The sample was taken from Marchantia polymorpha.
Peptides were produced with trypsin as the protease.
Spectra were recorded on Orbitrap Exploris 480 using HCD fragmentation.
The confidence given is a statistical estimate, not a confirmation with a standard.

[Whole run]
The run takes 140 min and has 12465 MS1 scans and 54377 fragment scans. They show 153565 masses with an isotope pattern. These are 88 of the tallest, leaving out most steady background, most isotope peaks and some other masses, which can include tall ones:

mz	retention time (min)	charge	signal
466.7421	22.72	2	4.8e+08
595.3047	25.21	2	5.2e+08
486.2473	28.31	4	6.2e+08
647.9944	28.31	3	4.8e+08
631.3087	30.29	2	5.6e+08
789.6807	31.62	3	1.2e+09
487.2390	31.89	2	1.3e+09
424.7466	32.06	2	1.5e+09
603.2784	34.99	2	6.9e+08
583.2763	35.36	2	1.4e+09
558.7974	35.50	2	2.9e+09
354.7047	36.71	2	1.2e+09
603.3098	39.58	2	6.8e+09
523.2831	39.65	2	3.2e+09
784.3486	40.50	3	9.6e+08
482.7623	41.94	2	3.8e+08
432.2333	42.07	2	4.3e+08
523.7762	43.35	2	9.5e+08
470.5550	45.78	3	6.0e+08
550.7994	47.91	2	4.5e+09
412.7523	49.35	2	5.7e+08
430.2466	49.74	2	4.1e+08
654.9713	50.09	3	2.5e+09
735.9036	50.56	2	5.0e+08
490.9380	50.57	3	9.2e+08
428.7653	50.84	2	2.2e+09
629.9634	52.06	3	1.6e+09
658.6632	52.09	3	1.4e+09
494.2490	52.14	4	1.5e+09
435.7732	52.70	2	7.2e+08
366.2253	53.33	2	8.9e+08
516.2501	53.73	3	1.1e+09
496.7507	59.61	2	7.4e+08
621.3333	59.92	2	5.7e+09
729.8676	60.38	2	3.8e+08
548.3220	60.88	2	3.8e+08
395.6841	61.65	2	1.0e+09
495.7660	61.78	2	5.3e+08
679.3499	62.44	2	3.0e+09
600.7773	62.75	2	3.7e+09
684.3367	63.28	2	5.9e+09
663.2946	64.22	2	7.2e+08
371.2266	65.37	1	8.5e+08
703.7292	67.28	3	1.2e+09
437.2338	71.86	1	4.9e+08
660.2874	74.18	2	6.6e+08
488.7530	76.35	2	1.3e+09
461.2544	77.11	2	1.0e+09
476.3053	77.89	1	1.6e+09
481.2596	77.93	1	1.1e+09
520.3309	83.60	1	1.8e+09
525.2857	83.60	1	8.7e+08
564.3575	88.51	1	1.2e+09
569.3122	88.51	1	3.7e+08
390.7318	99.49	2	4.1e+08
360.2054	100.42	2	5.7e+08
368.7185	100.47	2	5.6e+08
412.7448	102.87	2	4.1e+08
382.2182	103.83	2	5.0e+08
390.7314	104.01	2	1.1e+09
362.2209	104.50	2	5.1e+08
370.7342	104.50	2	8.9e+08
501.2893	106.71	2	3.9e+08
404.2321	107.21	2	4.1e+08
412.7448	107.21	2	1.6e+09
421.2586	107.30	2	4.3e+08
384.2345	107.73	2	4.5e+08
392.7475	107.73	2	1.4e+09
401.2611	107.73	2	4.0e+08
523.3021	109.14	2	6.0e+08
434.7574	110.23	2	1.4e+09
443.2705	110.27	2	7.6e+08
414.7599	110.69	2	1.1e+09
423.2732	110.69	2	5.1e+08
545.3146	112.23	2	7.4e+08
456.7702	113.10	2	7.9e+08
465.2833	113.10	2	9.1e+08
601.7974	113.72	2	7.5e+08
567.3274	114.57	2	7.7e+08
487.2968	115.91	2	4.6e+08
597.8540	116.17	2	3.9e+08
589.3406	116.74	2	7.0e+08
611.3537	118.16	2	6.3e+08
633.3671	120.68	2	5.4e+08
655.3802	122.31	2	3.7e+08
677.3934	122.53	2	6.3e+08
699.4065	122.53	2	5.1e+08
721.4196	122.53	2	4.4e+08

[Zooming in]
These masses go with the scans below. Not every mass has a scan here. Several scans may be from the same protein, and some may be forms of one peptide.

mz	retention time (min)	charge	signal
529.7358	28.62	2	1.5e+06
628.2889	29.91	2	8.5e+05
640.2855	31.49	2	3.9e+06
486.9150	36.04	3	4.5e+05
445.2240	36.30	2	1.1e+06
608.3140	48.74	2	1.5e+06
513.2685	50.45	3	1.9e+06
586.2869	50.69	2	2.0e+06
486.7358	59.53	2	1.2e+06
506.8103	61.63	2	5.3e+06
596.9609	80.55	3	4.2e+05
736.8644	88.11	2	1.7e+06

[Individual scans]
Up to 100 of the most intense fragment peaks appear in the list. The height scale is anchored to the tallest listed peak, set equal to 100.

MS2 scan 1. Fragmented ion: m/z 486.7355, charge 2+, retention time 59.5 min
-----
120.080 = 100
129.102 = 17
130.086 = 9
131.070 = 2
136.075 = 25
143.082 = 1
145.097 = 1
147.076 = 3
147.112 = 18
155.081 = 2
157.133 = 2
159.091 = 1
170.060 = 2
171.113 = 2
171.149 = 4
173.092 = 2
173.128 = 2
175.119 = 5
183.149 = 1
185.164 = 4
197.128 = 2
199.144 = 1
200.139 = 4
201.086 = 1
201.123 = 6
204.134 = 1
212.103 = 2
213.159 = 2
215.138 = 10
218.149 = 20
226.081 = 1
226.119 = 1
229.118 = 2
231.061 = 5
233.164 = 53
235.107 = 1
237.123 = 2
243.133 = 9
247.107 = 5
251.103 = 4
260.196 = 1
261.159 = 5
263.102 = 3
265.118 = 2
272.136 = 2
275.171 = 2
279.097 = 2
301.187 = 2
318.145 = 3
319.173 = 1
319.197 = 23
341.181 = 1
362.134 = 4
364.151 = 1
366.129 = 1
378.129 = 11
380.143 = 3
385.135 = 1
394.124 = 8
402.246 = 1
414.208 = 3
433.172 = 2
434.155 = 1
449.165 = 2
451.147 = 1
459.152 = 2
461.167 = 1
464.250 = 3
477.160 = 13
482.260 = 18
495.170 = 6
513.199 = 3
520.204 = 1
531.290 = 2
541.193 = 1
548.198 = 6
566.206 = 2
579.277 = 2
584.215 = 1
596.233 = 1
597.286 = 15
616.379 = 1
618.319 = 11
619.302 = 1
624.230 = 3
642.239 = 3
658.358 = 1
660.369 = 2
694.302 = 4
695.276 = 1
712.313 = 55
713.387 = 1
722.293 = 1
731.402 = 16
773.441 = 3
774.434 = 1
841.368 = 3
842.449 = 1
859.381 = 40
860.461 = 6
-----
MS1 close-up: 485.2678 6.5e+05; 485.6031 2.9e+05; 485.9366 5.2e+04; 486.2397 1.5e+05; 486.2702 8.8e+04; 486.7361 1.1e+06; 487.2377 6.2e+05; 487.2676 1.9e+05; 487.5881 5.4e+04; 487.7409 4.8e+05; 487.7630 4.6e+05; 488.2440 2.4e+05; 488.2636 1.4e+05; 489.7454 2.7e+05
Identified fragments: 147.112 = y_1 +K, 218.149 = y_2 +A, 319.197 = y_3 +T, 482.260 = y_4 +Y, 597.286 = y_5 +D, 712.313 = y_6 +D, 859.381 = y_7 +F, 261.159 = b_2 +LF, 129.102 = y_1-H2O, 130.086 = y_1-NH3, 200.139 = y_2-H2O, 201.123 = y_2-NH3, 301.187 = y_3-H2O, 464.250 = y_4-H2O, 579.277 = y_5-H2O, 694.302 = y_6-H2O, 841.368 = y_7-H2O, 233.164 = a_2, 145.097 = internal TA-CO, 155.081 = internal TA-H2O, 173.092 = internal TA, 231.061 = internal DD, 235.107 = internal FD-CO, 237.123 = internal YT-CO, 247.107 = internal YT-H2O, 251.103 = internal DY-CO, 263.102 = internal FD, 265.118 = internal YT, 279.097 = internal DY, 362.134 = internal DYT-H2O, 378.129 = internal FDD, 380.143 = internal DYT, 394.124 = internal DDY, 495.170 = internal DDYT, 541.193 = internal FDDY, 120.080 = Imm-F, 136.075 = Imm-Y
Best hit: LFDDYTAK
Certainty: 0.99

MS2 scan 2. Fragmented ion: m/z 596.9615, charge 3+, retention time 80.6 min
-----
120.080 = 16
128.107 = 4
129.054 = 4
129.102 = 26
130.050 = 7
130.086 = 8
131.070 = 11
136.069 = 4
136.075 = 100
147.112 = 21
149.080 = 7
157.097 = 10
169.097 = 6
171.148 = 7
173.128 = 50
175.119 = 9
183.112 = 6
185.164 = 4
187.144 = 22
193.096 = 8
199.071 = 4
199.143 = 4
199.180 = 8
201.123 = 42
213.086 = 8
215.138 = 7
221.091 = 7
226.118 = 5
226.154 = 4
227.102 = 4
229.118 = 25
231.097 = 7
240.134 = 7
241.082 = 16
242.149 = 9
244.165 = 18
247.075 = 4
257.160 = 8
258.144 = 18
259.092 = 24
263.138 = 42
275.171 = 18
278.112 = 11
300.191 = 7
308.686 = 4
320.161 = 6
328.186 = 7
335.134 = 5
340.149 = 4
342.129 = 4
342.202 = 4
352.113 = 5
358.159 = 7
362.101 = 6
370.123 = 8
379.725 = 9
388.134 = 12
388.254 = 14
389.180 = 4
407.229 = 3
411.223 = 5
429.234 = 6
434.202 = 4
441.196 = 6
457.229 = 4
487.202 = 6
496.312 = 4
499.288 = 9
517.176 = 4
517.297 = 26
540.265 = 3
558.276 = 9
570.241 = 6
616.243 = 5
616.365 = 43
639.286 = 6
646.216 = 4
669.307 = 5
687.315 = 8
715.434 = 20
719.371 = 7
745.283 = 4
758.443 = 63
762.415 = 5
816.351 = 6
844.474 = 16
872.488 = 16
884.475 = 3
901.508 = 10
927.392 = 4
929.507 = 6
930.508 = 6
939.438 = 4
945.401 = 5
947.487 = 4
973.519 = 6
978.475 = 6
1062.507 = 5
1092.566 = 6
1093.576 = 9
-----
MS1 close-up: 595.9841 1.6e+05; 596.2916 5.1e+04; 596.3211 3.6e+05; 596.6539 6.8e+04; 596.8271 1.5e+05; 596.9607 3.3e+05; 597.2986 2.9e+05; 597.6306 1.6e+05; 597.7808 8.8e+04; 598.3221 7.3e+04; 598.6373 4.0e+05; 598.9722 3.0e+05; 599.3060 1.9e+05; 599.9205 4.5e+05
Identified fragments: 147.112 = y_1 +K, 275.171 = y_2 +Q, 388.254 = y_3 +I, 517.297 = y_4 +E, 616.365 = y_5 +V, 308.686 = y_5++, 715.434 = y_6 +V, 844.474 = y_7 +E, 973.519 = y_8 +E, 201.123 = b_2 +TV, 300.191 = b_3 +V, 429.234 = b_4 +E, 558.276 = b_5 +E, 687.315 = b_6 +E, 945.401 = b_8 +EE, 129.102 = y_1-H2O, 130.086 = y_1-NH3, 257.160 = y_2-H2O, 258.144 = y_2-NH3, 499.288 = y_4-H2O, 183.112 = b_2-H2O, 411.223 = b_4-H2O, 540.265 = b_5-H2O, 669.307 = b_6-H2O, 927.392 = b_8-H2O, 173.128 = a_2, 328.186 = internal VVE, 340.149 = internal VEE-H2O, 342.202 = internal VEI, 358.159 = internal VEE, 370.123 = internal EEE-H2O, 388.134 = internal EEE, 457.229 = internal VVEE, 487.202 = internal VEEE, 517.176 = internal EEEE
Best hit: TVVEEEEEEVVEIQK
Certainty: 0.99

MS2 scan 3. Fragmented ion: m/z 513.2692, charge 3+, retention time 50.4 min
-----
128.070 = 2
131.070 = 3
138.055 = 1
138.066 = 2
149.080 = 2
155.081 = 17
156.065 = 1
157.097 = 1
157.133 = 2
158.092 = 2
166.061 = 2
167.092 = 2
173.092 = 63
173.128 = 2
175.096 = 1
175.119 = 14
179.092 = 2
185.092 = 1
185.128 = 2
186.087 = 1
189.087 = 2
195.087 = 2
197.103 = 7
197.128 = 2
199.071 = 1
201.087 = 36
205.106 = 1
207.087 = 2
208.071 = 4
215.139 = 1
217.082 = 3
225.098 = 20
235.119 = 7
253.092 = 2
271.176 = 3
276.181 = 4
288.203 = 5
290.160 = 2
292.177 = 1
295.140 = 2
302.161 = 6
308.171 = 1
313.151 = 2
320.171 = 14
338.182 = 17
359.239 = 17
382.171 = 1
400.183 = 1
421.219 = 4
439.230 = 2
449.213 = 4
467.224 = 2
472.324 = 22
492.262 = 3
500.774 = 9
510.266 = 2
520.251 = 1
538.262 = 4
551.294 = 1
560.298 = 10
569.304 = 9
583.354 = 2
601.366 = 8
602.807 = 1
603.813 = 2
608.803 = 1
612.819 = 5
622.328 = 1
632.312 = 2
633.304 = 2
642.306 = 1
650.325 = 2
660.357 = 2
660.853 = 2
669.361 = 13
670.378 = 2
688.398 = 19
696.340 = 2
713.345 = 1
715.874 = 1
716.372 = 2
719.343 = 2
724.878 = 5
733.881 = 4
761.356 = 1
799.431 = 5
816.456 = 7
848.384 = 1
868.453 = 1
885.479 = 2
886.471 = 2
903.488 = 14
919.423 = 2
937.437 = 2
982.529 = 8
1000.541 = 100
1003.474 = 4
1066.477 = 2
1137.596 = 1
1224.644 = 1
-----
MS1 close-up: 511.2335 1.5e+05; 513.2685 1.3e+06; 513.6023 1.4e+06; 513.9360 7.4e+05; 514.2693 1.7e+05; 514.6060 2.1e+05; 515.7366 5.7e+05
Identified fragments: none
Best hit: unassigned

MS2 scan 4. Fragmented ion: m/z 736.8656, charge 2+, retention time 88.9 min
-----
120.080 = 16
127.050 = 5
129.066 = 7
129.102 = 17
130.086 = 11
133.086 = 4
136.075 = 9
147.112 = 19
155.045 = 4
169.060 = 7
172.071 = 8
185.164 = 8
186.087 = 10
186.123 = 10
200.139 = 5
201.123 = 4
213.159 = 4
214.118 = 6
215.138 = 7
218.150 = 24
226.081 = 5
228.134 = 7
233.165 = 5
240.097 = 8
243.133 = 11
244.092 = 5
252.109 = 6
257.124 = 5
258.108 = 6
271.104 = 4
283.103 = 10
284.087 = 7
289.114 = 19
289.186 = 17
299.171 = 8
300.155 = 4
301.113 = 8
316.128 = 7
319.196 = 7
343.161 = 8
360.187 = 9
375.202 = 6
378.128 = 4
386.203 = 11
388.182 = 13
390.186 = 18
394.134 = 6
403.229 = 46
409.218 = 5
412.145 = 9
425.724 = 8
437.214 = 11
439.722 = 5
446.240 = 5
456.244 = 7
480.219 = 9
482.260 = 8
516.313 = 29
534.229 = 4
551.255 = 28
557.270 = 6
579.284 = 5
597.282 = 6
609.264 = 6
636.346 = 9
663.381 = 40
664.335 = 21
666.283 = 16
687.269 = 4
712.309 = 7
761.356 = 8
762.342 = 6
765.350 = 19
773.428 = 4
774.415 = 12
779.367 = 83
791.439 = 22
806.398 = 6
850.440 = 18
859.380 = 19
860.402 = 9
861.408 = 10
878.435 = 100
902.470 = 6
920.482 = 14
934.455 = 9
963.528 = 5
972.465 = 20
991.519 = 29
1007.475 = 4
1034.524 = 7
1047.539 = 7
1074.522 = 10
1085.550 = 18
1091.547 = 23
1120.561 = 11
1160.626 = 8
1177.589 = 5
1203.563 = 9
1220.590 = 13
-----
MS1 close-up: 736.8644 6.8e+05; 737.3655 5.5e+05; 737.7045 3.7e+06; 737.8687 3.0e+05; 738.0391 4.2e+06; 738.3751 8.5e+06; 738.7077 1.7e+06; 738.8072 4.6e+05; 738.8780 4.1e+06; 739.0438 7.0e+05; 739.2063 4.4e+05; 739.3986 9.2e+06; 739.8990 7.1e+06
Compared with scan 1, the neutral mass is about 500.26 Da heavier. Recurring here: that scan's y_1, y_2, y_3, y_4, y_5, y_6 and y_7.
Identified fragments: 147.112 = y_1 +K, 218.150 = y_2 +A, 319.196 = y_3 +T, 482.260 = y_4 +Y, 597.282 = y_5 +D, 712.309 = y_6 +D, 859.380 = y_7 +F, 972.465 = y_8 +L, 1085.550 = y_9 +L, 289.114 = b_3 +SSN, 388.182 = b_4 +V, 129.102 = y_1-H2O, 130.086 = y_1-NH3, 200.139 = y_2-H2O, 201.123 = y_2-NH3, 271.104 = b_3-H2O, 360.187 = a_4, 120.080 = Imm-F, 136.075 = Imm-Y
Best hit: SSNVLLFDDYTAK
Certainty: 0.99
Likely interfering peptide: LGEHNIDVLEGNEQFINAAK (3+), giving 289.186 = y_3, 300.155 = b_3, 403.229 = y_4, 437.214 = b_4, 516.313 = y_5, 551.255 = b_5, 663.381 = y_6, 664.335 = b_6, 779.367 = b_7, 791.439 = y_7, 878.435 = b_8, 920.482 = y_8, 991.519 = b_9, 1034.524 = y_9, 1091.547 = y_10, 1120.561 = b_10, 1177.589 = b_11, 1220.590 = y_11

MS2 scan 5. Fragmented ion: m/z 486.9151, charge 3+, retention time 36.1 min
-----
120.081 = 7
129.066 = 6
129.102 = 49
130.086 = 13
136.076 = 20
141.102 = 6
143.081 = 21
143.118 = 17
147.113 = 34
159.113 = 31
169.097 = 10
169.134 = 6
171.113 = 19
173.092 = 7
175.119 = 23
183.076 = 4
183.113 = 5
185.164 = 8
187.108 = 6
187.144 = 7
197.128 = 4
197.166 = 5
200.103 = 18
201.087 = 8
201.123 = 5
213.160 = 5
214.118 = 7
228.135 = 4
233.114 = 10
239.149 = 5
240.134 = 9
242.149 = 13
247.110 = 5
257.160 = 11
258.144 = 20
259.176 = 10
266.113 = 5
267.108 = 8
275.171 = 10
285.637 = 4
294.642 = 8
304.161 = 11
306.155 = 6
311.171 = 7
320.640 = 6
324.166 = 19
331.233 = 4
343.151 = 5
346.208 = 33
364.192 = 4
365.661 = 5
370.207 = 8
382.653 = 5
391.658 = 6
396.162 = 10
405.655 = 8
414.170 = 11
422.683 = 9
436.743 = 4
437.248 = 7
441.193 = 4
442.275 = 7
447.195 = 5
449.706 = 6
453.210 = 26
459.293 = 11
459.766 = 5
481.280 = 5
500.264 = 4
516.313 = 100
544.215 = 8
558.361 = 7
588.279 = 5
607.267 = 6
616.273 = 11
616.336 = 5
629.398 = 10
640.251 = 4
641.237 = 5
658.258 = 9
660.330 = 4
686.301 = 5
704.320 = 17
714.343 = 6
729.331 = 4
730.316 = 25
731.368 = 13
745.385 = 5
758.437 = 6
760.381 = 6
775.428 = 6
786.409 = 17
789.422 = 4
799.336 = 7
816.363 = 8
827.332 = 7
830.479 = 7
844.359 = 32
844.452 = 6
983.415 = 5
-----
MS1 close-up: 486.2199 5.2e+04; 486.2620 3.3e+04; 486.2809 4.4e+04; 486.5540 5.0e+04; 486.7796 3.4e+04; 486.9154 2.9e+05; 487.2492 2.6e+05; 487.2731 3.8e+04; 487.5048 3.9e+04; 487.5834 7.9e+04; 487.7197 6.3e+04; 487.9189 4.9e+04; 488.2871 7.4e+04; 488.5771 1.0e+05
Identified fragments: 147.113 = y_1 +K, 275.171 = y_2 +Q, 346.208 = y_3 +A, 459.293 = y_4 +L, 516.313 = y_5 +G, 187.108 = b_2 +SV, 324.166 = b_3 +H, 453.210 = b_4 +E, 616.273 = b_5 +Y, 730.316 = b_6 +N, 365.661 = b_6++, 844.359 = b_7 +N, 422.683 = b_7++, 129.102 = y_1-H2O, 130.086 = y_1-NH3, 257.160 = y_2-H2O, 258.144 = y_2-NH3, 169.097 = b_2-H2O, 306.155 = b_3-H2O, 827.332 = b_7-NH3, 414.170 = b_7-NH3++, 983.415 = b_9-NH3, 159.113 = a_2, 588.279 = a_5, 816.363 = a_7, 143.118 = internal GL-CO, 171.113 = internal GL, 200.103 = internal AQ, 214.118 = internal NV, 242.149 = internal GLA, 267.108 = internal HE, 370.207 = internal GLAQ, 544.215 = internal HEYN, 136.076 = Imm-Y
Best hit: SVHEYNNVGLAQK
Certainty: 0.99

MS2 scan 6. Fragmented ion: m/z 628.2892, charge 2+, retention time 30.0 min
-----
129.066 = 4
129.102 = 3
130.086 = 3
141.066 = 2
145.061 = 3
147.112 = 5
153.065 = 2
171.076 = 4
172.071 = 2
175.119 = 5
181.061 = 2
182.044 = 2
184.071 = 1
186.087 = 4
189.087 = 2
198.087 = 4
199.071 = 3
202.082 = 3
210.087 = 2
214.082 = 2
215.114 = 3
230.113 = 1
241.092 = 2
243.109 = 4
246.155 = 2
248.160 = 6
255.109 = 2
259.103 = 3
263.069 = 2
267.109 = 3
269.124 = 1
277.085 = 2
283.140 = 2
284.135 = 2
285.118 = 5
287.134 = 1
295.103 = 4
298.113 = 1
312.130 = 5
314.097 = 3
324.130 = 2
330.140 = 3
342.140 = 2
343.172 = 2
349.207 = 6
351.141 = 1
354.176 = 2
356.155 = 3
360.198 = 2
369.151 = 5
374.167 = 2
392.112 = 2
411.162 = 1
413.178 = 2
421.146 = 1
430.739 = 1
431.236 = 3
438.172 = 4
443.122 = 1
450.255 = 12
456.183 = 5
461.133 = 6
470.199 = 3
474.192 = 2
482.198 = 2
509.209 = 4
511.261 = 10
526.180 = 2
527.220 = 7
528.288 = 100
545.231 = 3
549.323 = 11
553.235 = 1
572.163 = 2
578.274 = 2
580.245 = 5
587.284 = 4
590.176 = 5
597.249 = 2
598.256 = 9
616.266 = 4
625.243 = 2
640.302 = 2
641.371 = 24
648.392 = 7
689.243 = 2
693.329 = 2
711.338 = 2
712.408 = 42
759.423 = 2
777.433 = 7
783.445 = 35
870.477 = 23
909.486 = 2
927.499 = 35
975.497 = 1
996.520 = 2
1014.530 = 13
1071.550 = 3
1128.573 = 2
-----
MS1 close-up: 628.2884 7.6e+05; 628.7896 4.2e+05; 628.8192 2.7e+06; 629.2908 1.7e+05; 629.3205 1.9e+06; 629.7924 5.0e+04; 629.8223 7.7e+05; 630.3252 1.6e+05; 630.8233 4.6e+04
Identified fragments: 147.112 = y_1 +K, 248.160 = y_2 +T, 349.207 = y_3 +T, 450.255 = y_4 +T, 549.323 = y_5 +V, 648.392 = y_6 +V, 777.433 = y_7 +E, 129.102 = y_1-H2O, 130.086 = y_1-NH3, 759.423 = y_7-H2O, 975.497 = y_9-CH4SO, 199.071 = b_2-H2O, 314.097 = b_3-H2O, 461.133 = b_4-H2O, 590.176 = b_5-H2O, 689.243 = b_6-H2O, 189.087 = a_2
Best hit: ESDM[+15.9949]EVVTTTK
Certainty: 0.90
Likely interfering peptide: AGGGSGSAAIPANAR (2+), giving 129.066 = b_2, 175.119 = y_1, 186.087 = b_3, 243.109 = b_4, 246.155 = y_2, 330.140 = b_5, 360.198 = y_3, 431.236 = y_4, 474.192 = b_7, 528.288 = y_5, 545.231 = b_8, 616.266 = b_9, 641.371 = y_6, 712.408 = y_7, 783.445 = y_8, 870.477 = y_9, 927.499 = y_10, 1014.530 = y_11, 1071.550 = y_12, 1128.573 = y_13

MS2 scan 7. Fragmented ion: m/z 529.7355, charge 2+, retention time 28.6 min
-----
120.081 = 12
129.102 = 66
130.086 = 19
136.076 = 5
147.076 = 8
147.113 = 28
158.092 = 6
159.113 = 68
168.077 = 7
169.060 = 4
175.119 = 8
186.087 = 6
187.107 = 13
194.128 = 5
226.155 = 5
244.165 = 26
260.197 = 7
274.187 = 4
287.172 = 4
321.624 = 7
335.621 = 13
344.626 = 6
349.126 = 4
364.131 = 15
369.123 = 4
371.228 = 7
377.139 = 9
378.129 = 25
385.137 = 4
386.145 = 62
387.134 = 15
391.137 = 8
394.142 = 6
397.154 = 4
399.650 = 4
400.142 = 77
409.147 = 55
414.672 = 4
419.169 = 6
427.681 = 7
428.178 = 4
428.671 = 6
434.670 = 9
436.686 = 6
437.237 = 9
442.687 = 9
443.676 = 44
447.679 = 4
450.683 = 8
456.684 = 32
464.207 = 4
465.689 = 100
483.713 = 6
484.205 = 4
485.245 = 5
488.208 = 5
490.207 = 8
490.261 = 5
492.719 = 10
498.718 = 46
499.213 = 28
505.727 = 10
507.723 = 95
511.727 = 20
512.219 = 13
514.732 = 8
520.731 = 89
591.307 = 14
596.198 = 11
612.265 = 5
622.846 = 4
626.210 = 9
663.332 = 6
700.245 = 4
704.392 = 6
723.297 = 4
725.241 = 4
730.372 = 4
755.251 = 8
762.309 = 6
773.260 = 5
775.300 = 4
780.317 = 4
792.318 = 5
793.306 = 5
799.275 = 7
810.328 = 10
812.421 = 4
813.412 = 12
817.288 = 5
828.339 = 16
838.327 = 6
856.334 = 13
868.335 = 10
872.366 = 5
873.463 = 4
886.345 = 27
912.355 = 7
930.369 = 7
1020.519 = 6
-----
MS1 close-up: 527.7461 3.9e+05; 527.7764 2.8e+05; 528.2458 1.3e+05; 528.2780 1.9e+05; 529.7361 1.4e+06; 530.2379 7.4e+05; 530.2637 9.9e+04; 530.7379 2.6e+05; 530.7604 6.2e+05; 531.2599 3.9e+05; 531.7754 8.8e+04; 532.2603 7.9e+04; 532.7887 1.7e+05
Identified fragments: none
Best hit: none found

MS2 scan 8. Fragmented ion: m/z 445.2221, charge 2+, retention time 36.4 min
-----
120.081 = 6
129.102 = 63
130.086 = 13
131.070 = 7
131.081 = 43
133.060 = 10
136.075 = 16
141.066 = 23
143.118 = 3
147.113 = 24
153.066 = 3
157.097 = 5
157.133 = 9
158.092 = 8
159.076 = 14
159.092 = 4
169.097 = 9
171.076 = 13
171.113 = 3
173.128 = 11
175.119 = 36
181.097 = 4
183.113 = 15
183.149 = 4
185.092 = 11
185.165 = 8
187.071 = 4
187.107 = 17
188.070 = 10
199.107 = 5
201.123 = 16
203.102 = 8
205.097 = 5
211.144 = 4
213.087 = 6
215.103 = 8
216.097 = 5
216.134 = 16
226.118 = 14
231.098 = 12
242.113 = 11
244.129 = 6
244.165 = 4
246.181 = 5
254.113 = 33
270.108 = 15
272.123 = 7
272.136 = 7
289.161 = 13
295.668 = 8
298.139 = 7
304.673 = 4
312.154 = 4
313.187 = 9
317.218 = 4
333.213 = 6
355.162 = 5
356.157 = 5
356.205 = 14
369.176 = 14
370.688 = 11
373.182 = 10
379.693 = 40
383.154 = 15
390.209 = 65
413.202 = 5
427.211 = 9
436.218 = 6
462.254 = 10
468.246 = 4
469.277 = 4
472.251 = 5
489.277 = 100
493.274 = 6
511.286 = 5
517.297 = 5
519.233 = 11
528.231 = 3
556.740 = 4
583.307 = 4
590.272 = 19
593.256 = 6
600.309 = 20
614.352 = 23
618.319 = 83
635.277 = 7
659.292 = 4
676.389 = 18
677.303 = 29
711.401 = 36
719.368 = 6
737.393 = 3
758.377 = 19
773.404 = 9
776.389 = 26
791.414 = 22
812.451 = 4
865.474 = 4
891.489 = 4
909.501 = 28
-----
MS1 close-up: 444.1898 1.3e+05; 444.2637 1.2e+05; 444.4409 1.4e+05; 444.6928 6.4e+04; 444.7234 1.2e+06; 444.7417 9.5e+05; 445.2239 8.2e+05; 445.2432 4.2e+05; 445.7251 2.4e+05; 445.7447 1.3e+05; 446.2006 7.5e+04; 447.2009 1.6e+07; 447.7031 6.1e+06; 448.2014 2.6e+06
Identified fragments: 175.119 = y_1 +R, 289.161 = y_2 +N, 390.209 = y_3 +T, 489.277 = y_4 +V, 618.319 = y_5 +E, 719.368 = y_6 +T, 776.389 = y_7 +G, 171.076 = b_2 +[+42.0106]-AG, 272.123 = b_3 +T, 158.092 = y_1-NH3, 272.136 = y_2-NH3, 373.182 = y_3-NH3, 472.251 = y_4-NH3, 600.309 = y_5-H2O, 758.377 = y_7-H2O, 379.693 = y_7-H2O++, 153.066 = b_2-H2O, 254.113 = b_3-H2O, 383.154 = b_4-H2O, 244.129 = a_3, 436.218 = prec-H2O++
Best hit: [+42.0106]-AGTEVTNR
Certainty: 0.99
Likely interfering peptide: LPSKPTPPAEAVK (3+), giving 147.113 = y_1, 211.144 = b_2, 246.181 = y_2, 317.218 = y_3, 517.297 = y_5, 614.352 = y_6, 711.401 = y_7, 812.451 = y_8, 909.501 = y_9

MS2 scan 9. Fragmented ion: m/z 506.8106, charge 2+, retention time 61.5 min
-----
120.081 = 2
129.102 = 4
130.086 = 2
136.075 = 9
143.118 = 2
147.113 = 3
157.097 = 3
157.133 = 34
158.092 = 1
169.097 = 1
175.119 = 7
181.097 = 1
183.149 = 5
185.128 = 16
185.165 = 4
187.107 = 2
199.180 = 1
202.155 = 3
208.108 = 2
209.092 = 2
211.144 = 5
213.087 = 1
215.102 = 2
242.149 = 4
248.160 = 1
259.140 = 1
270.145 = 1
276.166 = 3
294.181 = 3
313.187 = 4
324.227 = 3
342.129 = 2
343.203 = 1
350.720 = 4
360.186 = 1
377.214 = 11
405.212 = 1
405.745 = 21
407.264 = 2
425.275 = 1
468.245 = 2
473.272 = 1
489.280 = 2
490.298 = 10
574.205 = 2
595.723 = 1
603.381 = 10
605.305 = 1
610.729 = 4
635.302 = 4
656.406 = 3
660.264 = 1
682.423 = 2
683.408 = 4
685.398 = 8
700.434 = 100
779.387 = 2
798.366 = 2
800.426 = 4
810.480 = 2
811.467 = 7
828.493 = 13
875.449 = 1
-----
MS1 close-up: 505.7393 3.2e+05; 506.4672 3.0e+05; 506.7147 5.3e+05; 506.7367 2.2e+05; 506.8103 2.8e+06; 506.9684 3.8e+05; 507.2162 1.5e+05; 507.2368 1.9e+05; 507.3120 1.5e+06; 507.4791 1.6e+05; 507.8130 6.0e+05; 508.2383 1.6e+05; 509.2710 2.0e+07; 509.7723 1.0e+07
Identified fragments: 175.119 = y_1 +R, 276.166 = y_2 +T, 377.214 = y_3 +T, 490.298 = y_4 +L, 603.381 = y_5 +L, 700.434 = y_6 +P, 350.720 = y_6++, 828.493 = y_7 +Q, 185.128 = b_2 +AL, 313.187 = b_3 +Q, 158.092 = y_1-NH3, 259.140 = y_2-NH3, 360.186 = y_3-NH3, 473.272 = y_4-NH3, 682.423 = y_6-H2O, 683.408 = y_6-NH3, 810.480 = y_7-H2O, 811.467 = y_7-NH3, 405.745 = y_7-H2O++, 157.133 = a_2, 183.149 = internal PL-CO, 211.144 = internal PL, 242.149 = internal LQ, 324.227 = internal PLL, 425.275 = internal PLLT
Best hit: ALQPLLTTR
Certainty: 0.99

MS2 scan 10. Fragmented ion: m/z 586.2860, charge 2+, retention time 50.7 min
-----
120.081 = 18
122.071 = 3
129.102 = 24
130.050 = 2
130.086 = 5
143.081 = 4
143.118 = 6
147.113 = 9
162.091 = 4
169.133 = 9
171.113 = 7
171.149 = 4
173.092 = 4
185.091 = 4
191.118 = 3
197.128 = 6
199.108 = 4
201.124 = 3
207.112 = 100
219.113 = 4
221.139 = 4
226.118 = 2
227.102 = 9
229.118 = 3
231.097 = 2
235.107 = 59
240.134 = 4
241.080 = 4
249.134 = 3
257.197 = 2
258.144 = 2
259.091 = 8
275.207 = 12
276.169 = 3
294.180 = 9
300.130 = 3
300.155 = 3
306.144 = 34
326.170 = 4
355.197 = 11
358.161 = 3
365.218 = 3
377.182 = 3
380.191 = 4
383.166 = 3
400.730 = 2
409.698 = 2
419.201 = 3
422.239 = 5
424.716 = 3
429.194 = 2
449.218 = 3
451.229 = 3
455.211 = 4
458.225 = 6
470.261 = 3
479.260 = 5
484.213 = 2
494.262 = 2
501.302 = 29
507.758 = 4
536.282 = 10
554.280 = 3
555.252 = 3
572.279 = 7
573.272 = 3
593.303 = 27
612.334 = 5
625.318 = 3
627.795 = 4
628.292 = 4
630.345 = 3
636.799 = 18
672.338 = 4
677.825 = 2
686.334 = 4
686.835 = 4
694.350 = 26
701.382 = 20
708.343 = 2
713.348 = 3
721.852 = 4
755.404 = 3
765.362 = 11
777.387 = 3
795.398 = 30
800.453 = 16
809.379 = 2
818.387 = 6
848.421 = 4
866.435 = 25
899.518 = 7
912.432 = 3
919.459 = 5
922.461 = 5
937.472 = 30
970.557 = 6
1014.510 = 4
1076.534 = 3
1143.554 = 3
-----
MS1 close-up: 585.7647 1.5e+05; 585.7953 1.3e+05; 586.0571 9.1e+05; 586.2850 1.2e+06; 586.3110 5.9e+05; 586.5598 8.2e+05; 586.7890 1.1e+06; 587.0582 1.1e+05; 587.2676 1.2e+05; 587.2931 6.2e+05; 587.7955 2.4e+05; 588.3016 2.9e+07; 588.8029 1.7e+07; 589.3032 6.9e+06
Identified fragments: 147.113 = y_1 +K, 294.180 = y_2 +F, 365.218 = y_3 +A, 422.239 = y_4 +G, 479.260 = y_5 +G, 536.282 = y_6 +G, 593.303 = y_7 +G, 694.350 = y_8 +T, 795.398 = y_9 +T, 866.435 = y_10 +A, 937.472 = y_11 +A, 235.107 = b_2 +SF, 306.144 = b_3 +A, 377.182 = b_4 +A, 129.102 = y_1-H2O, 130.086 = y_1-NH3, 276.169 = y_2-H2O, 777.387 = y_9-H2O, 848.421 = y_10-H2O, 424.716 = y_10-H2O++, 919.459 = y_11-H2O, 207.112 = a_2, 143.081 = internal AA, 173.092 = internal AT, 191.118 = internal FA-CO, 219.113 = internal FA, 120.081 = Imm-F
Best hit: SFAATTGGGGAFK
Certainty: 0.90

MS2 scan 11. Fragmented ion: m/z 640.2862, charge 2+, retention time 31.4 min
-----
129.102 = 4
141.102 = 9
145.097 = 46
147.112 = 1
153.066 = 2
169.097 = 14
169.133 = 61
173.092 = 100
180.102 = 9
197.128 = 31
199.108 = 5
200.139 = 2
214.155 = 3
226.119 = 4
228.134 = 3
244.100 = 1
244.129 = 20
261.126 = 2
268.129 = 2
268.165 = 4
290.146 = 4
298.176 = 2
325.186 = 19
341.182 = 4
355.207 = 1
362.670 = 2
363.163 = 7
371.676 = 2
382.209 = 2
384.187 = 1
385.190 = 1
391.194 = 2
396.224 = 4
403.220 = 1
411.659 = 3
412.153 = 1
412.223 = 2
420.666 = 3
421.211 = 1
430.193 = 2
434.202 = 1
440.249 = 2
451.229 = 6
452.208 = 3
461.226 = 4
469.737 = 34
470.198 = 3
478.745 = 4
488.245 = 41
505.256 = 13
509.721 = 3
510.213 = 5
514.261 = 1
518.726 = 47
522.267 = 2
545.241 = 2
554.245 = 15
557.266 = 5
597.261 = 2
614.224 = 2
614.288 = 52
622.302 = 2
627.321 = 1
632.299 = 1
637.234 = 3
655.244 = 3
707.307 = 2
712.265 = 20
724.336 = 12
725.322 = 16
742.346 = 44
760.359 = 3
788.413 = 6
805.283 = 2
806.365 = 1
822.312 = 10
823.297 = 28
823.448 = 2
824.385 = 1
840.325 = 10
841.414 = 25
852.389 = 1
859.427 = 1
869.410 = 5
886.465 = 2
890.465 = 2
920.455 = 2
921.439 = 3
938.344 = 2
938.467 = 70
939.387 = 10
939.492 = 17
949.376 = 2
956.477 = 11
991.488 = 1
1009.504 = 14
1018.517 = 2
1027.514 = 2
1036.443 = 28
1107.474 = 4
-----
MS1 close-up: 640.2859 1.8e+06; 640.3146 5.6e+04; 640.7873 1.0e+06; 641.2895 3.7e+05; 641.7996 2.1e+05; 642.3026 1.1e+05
Identified fragments: 290.146 = y_2 +RD, 391.194 = y_3 +T, 488.245 = y_4 +P, 655.244 = y_5 +S[+79.9663], 712.265 = y_6 +G, 840.325 = y_7 +Q, 420.666 = y_7++, 939.387 = y_8 +V, 470.198 = y_8++, 1036.443 = y_9 +P, 518.726 = y_9++, 1107.474 = y_10 +A, 554.245 = y_10++, 173.092 = b_2 +TA, 244.129 = b_3 +A, 341.182 = b_4 +P, 440.249 = b_5 +V, 557.266 = y_5-H3PO4, 637.234 = y_5-H2O, 614.288 = y_6-H3PO4, 742.346 = y_7-H3PO4, 822.312 = y_7-H2O, 823.297 = y_7-NH3, 371.676 = y_7-H3PO4++, 411.659 = y_7-H2O++, 412.153 = y_7-NH3++, 841.414 = y_8-H3PO4, 421.211 = y_8-H3PO4++, 938.467 = y_9-H3PO4, 469.737 = y_9-H3PO4++, 509.721 = y_9-H2O++, 510.213 = y_9-NH3++, 1009.504 = y_10-H3PO4, 505.256 = y_10-H3PO4++, 545.241 = y_10-H2O++, 226.119 = b_3-H2O, 145.097 = a_2, 141.102 = internal AP-CO, 169.097 = internal AP, 169.133 = internal PV-CO, 197.128 = internal PV, 199.108 = internal PT, 200.139 = internal VQ-CO, 228.134 = internal VQ, 268.165 = internal APV, 325.186 = internal PVQ, 355.207 = internal PTR, 382.209 = internal PVQG, 396.224 = internal APVQ
Best hit: TAAPVQGS[+79.9663]PTRD
Certainty: 0.99

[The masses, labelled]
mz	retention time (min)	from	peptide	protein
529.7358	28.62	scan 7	unknown	-
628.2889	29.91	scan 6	ESDM[+15.9949]EVVTTTK	Enoyl reductase (ER) domain-containing protein (A0AAF6AS50)
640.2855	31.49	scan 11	TAAPVQGS[+79.9663]PTRD	Protein kinase domain-containing protein (A0AAF6C0T5)
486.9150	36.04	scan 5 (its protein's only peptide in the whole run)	SVHEYNNVGLAQK	GOST seven transmembrane domain-containing protein (A0AAF6AQS4) (rests on one peptide)
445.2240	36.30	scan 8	[+42.0106]-AGTEVTNR	Enoyl reductase (ER) domain-containing protein (A0AAF6AS50)
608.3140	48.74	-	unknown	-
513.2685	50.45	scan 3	unknown	-
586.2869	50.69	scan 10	SFAATTGGGGAFK	OVATE domain-containing protein (A0AAF6B2D1)
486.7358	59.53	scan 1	LFDDYTAK	Protein kinase domain-containing protein (A0AAF6C0T5)
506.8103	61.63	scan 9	ALQPLLTTR	Protein kinase domain-containing protein (A0AAF6C0T5)
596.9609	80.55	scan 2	TVVEEEEEEVVEIQK	OVATE domain-containing protein (A0AAF6B2D1)
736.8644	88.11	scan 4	SSNVLLFDDYTAK	Protein kinase domain-containing protein (A0AAF6C0T5)

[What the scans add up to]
- Scans 1, 4, 9 and 11: 4 peptides of Protein kinase domain-containing protein (Mp_7g17560, A0AAF6C0T5). These scans cover residues 207-219 and 349-369 of its 369 residues.
- Scans 2 and 10: 2 peptides of OVATE domain-containing protein (Mp_3g18940, A0AAF6B2D1). These scans cover residues 458-472 and 542-554 of its 761 residues.
- Scans 6 and 8: 2 peptides of Enoyl reductase (ER) domain-containing protein (Mp_1g20080, A0AAF6AS50). These scans cover residues 62-69 and 83-93 of its 401 residues.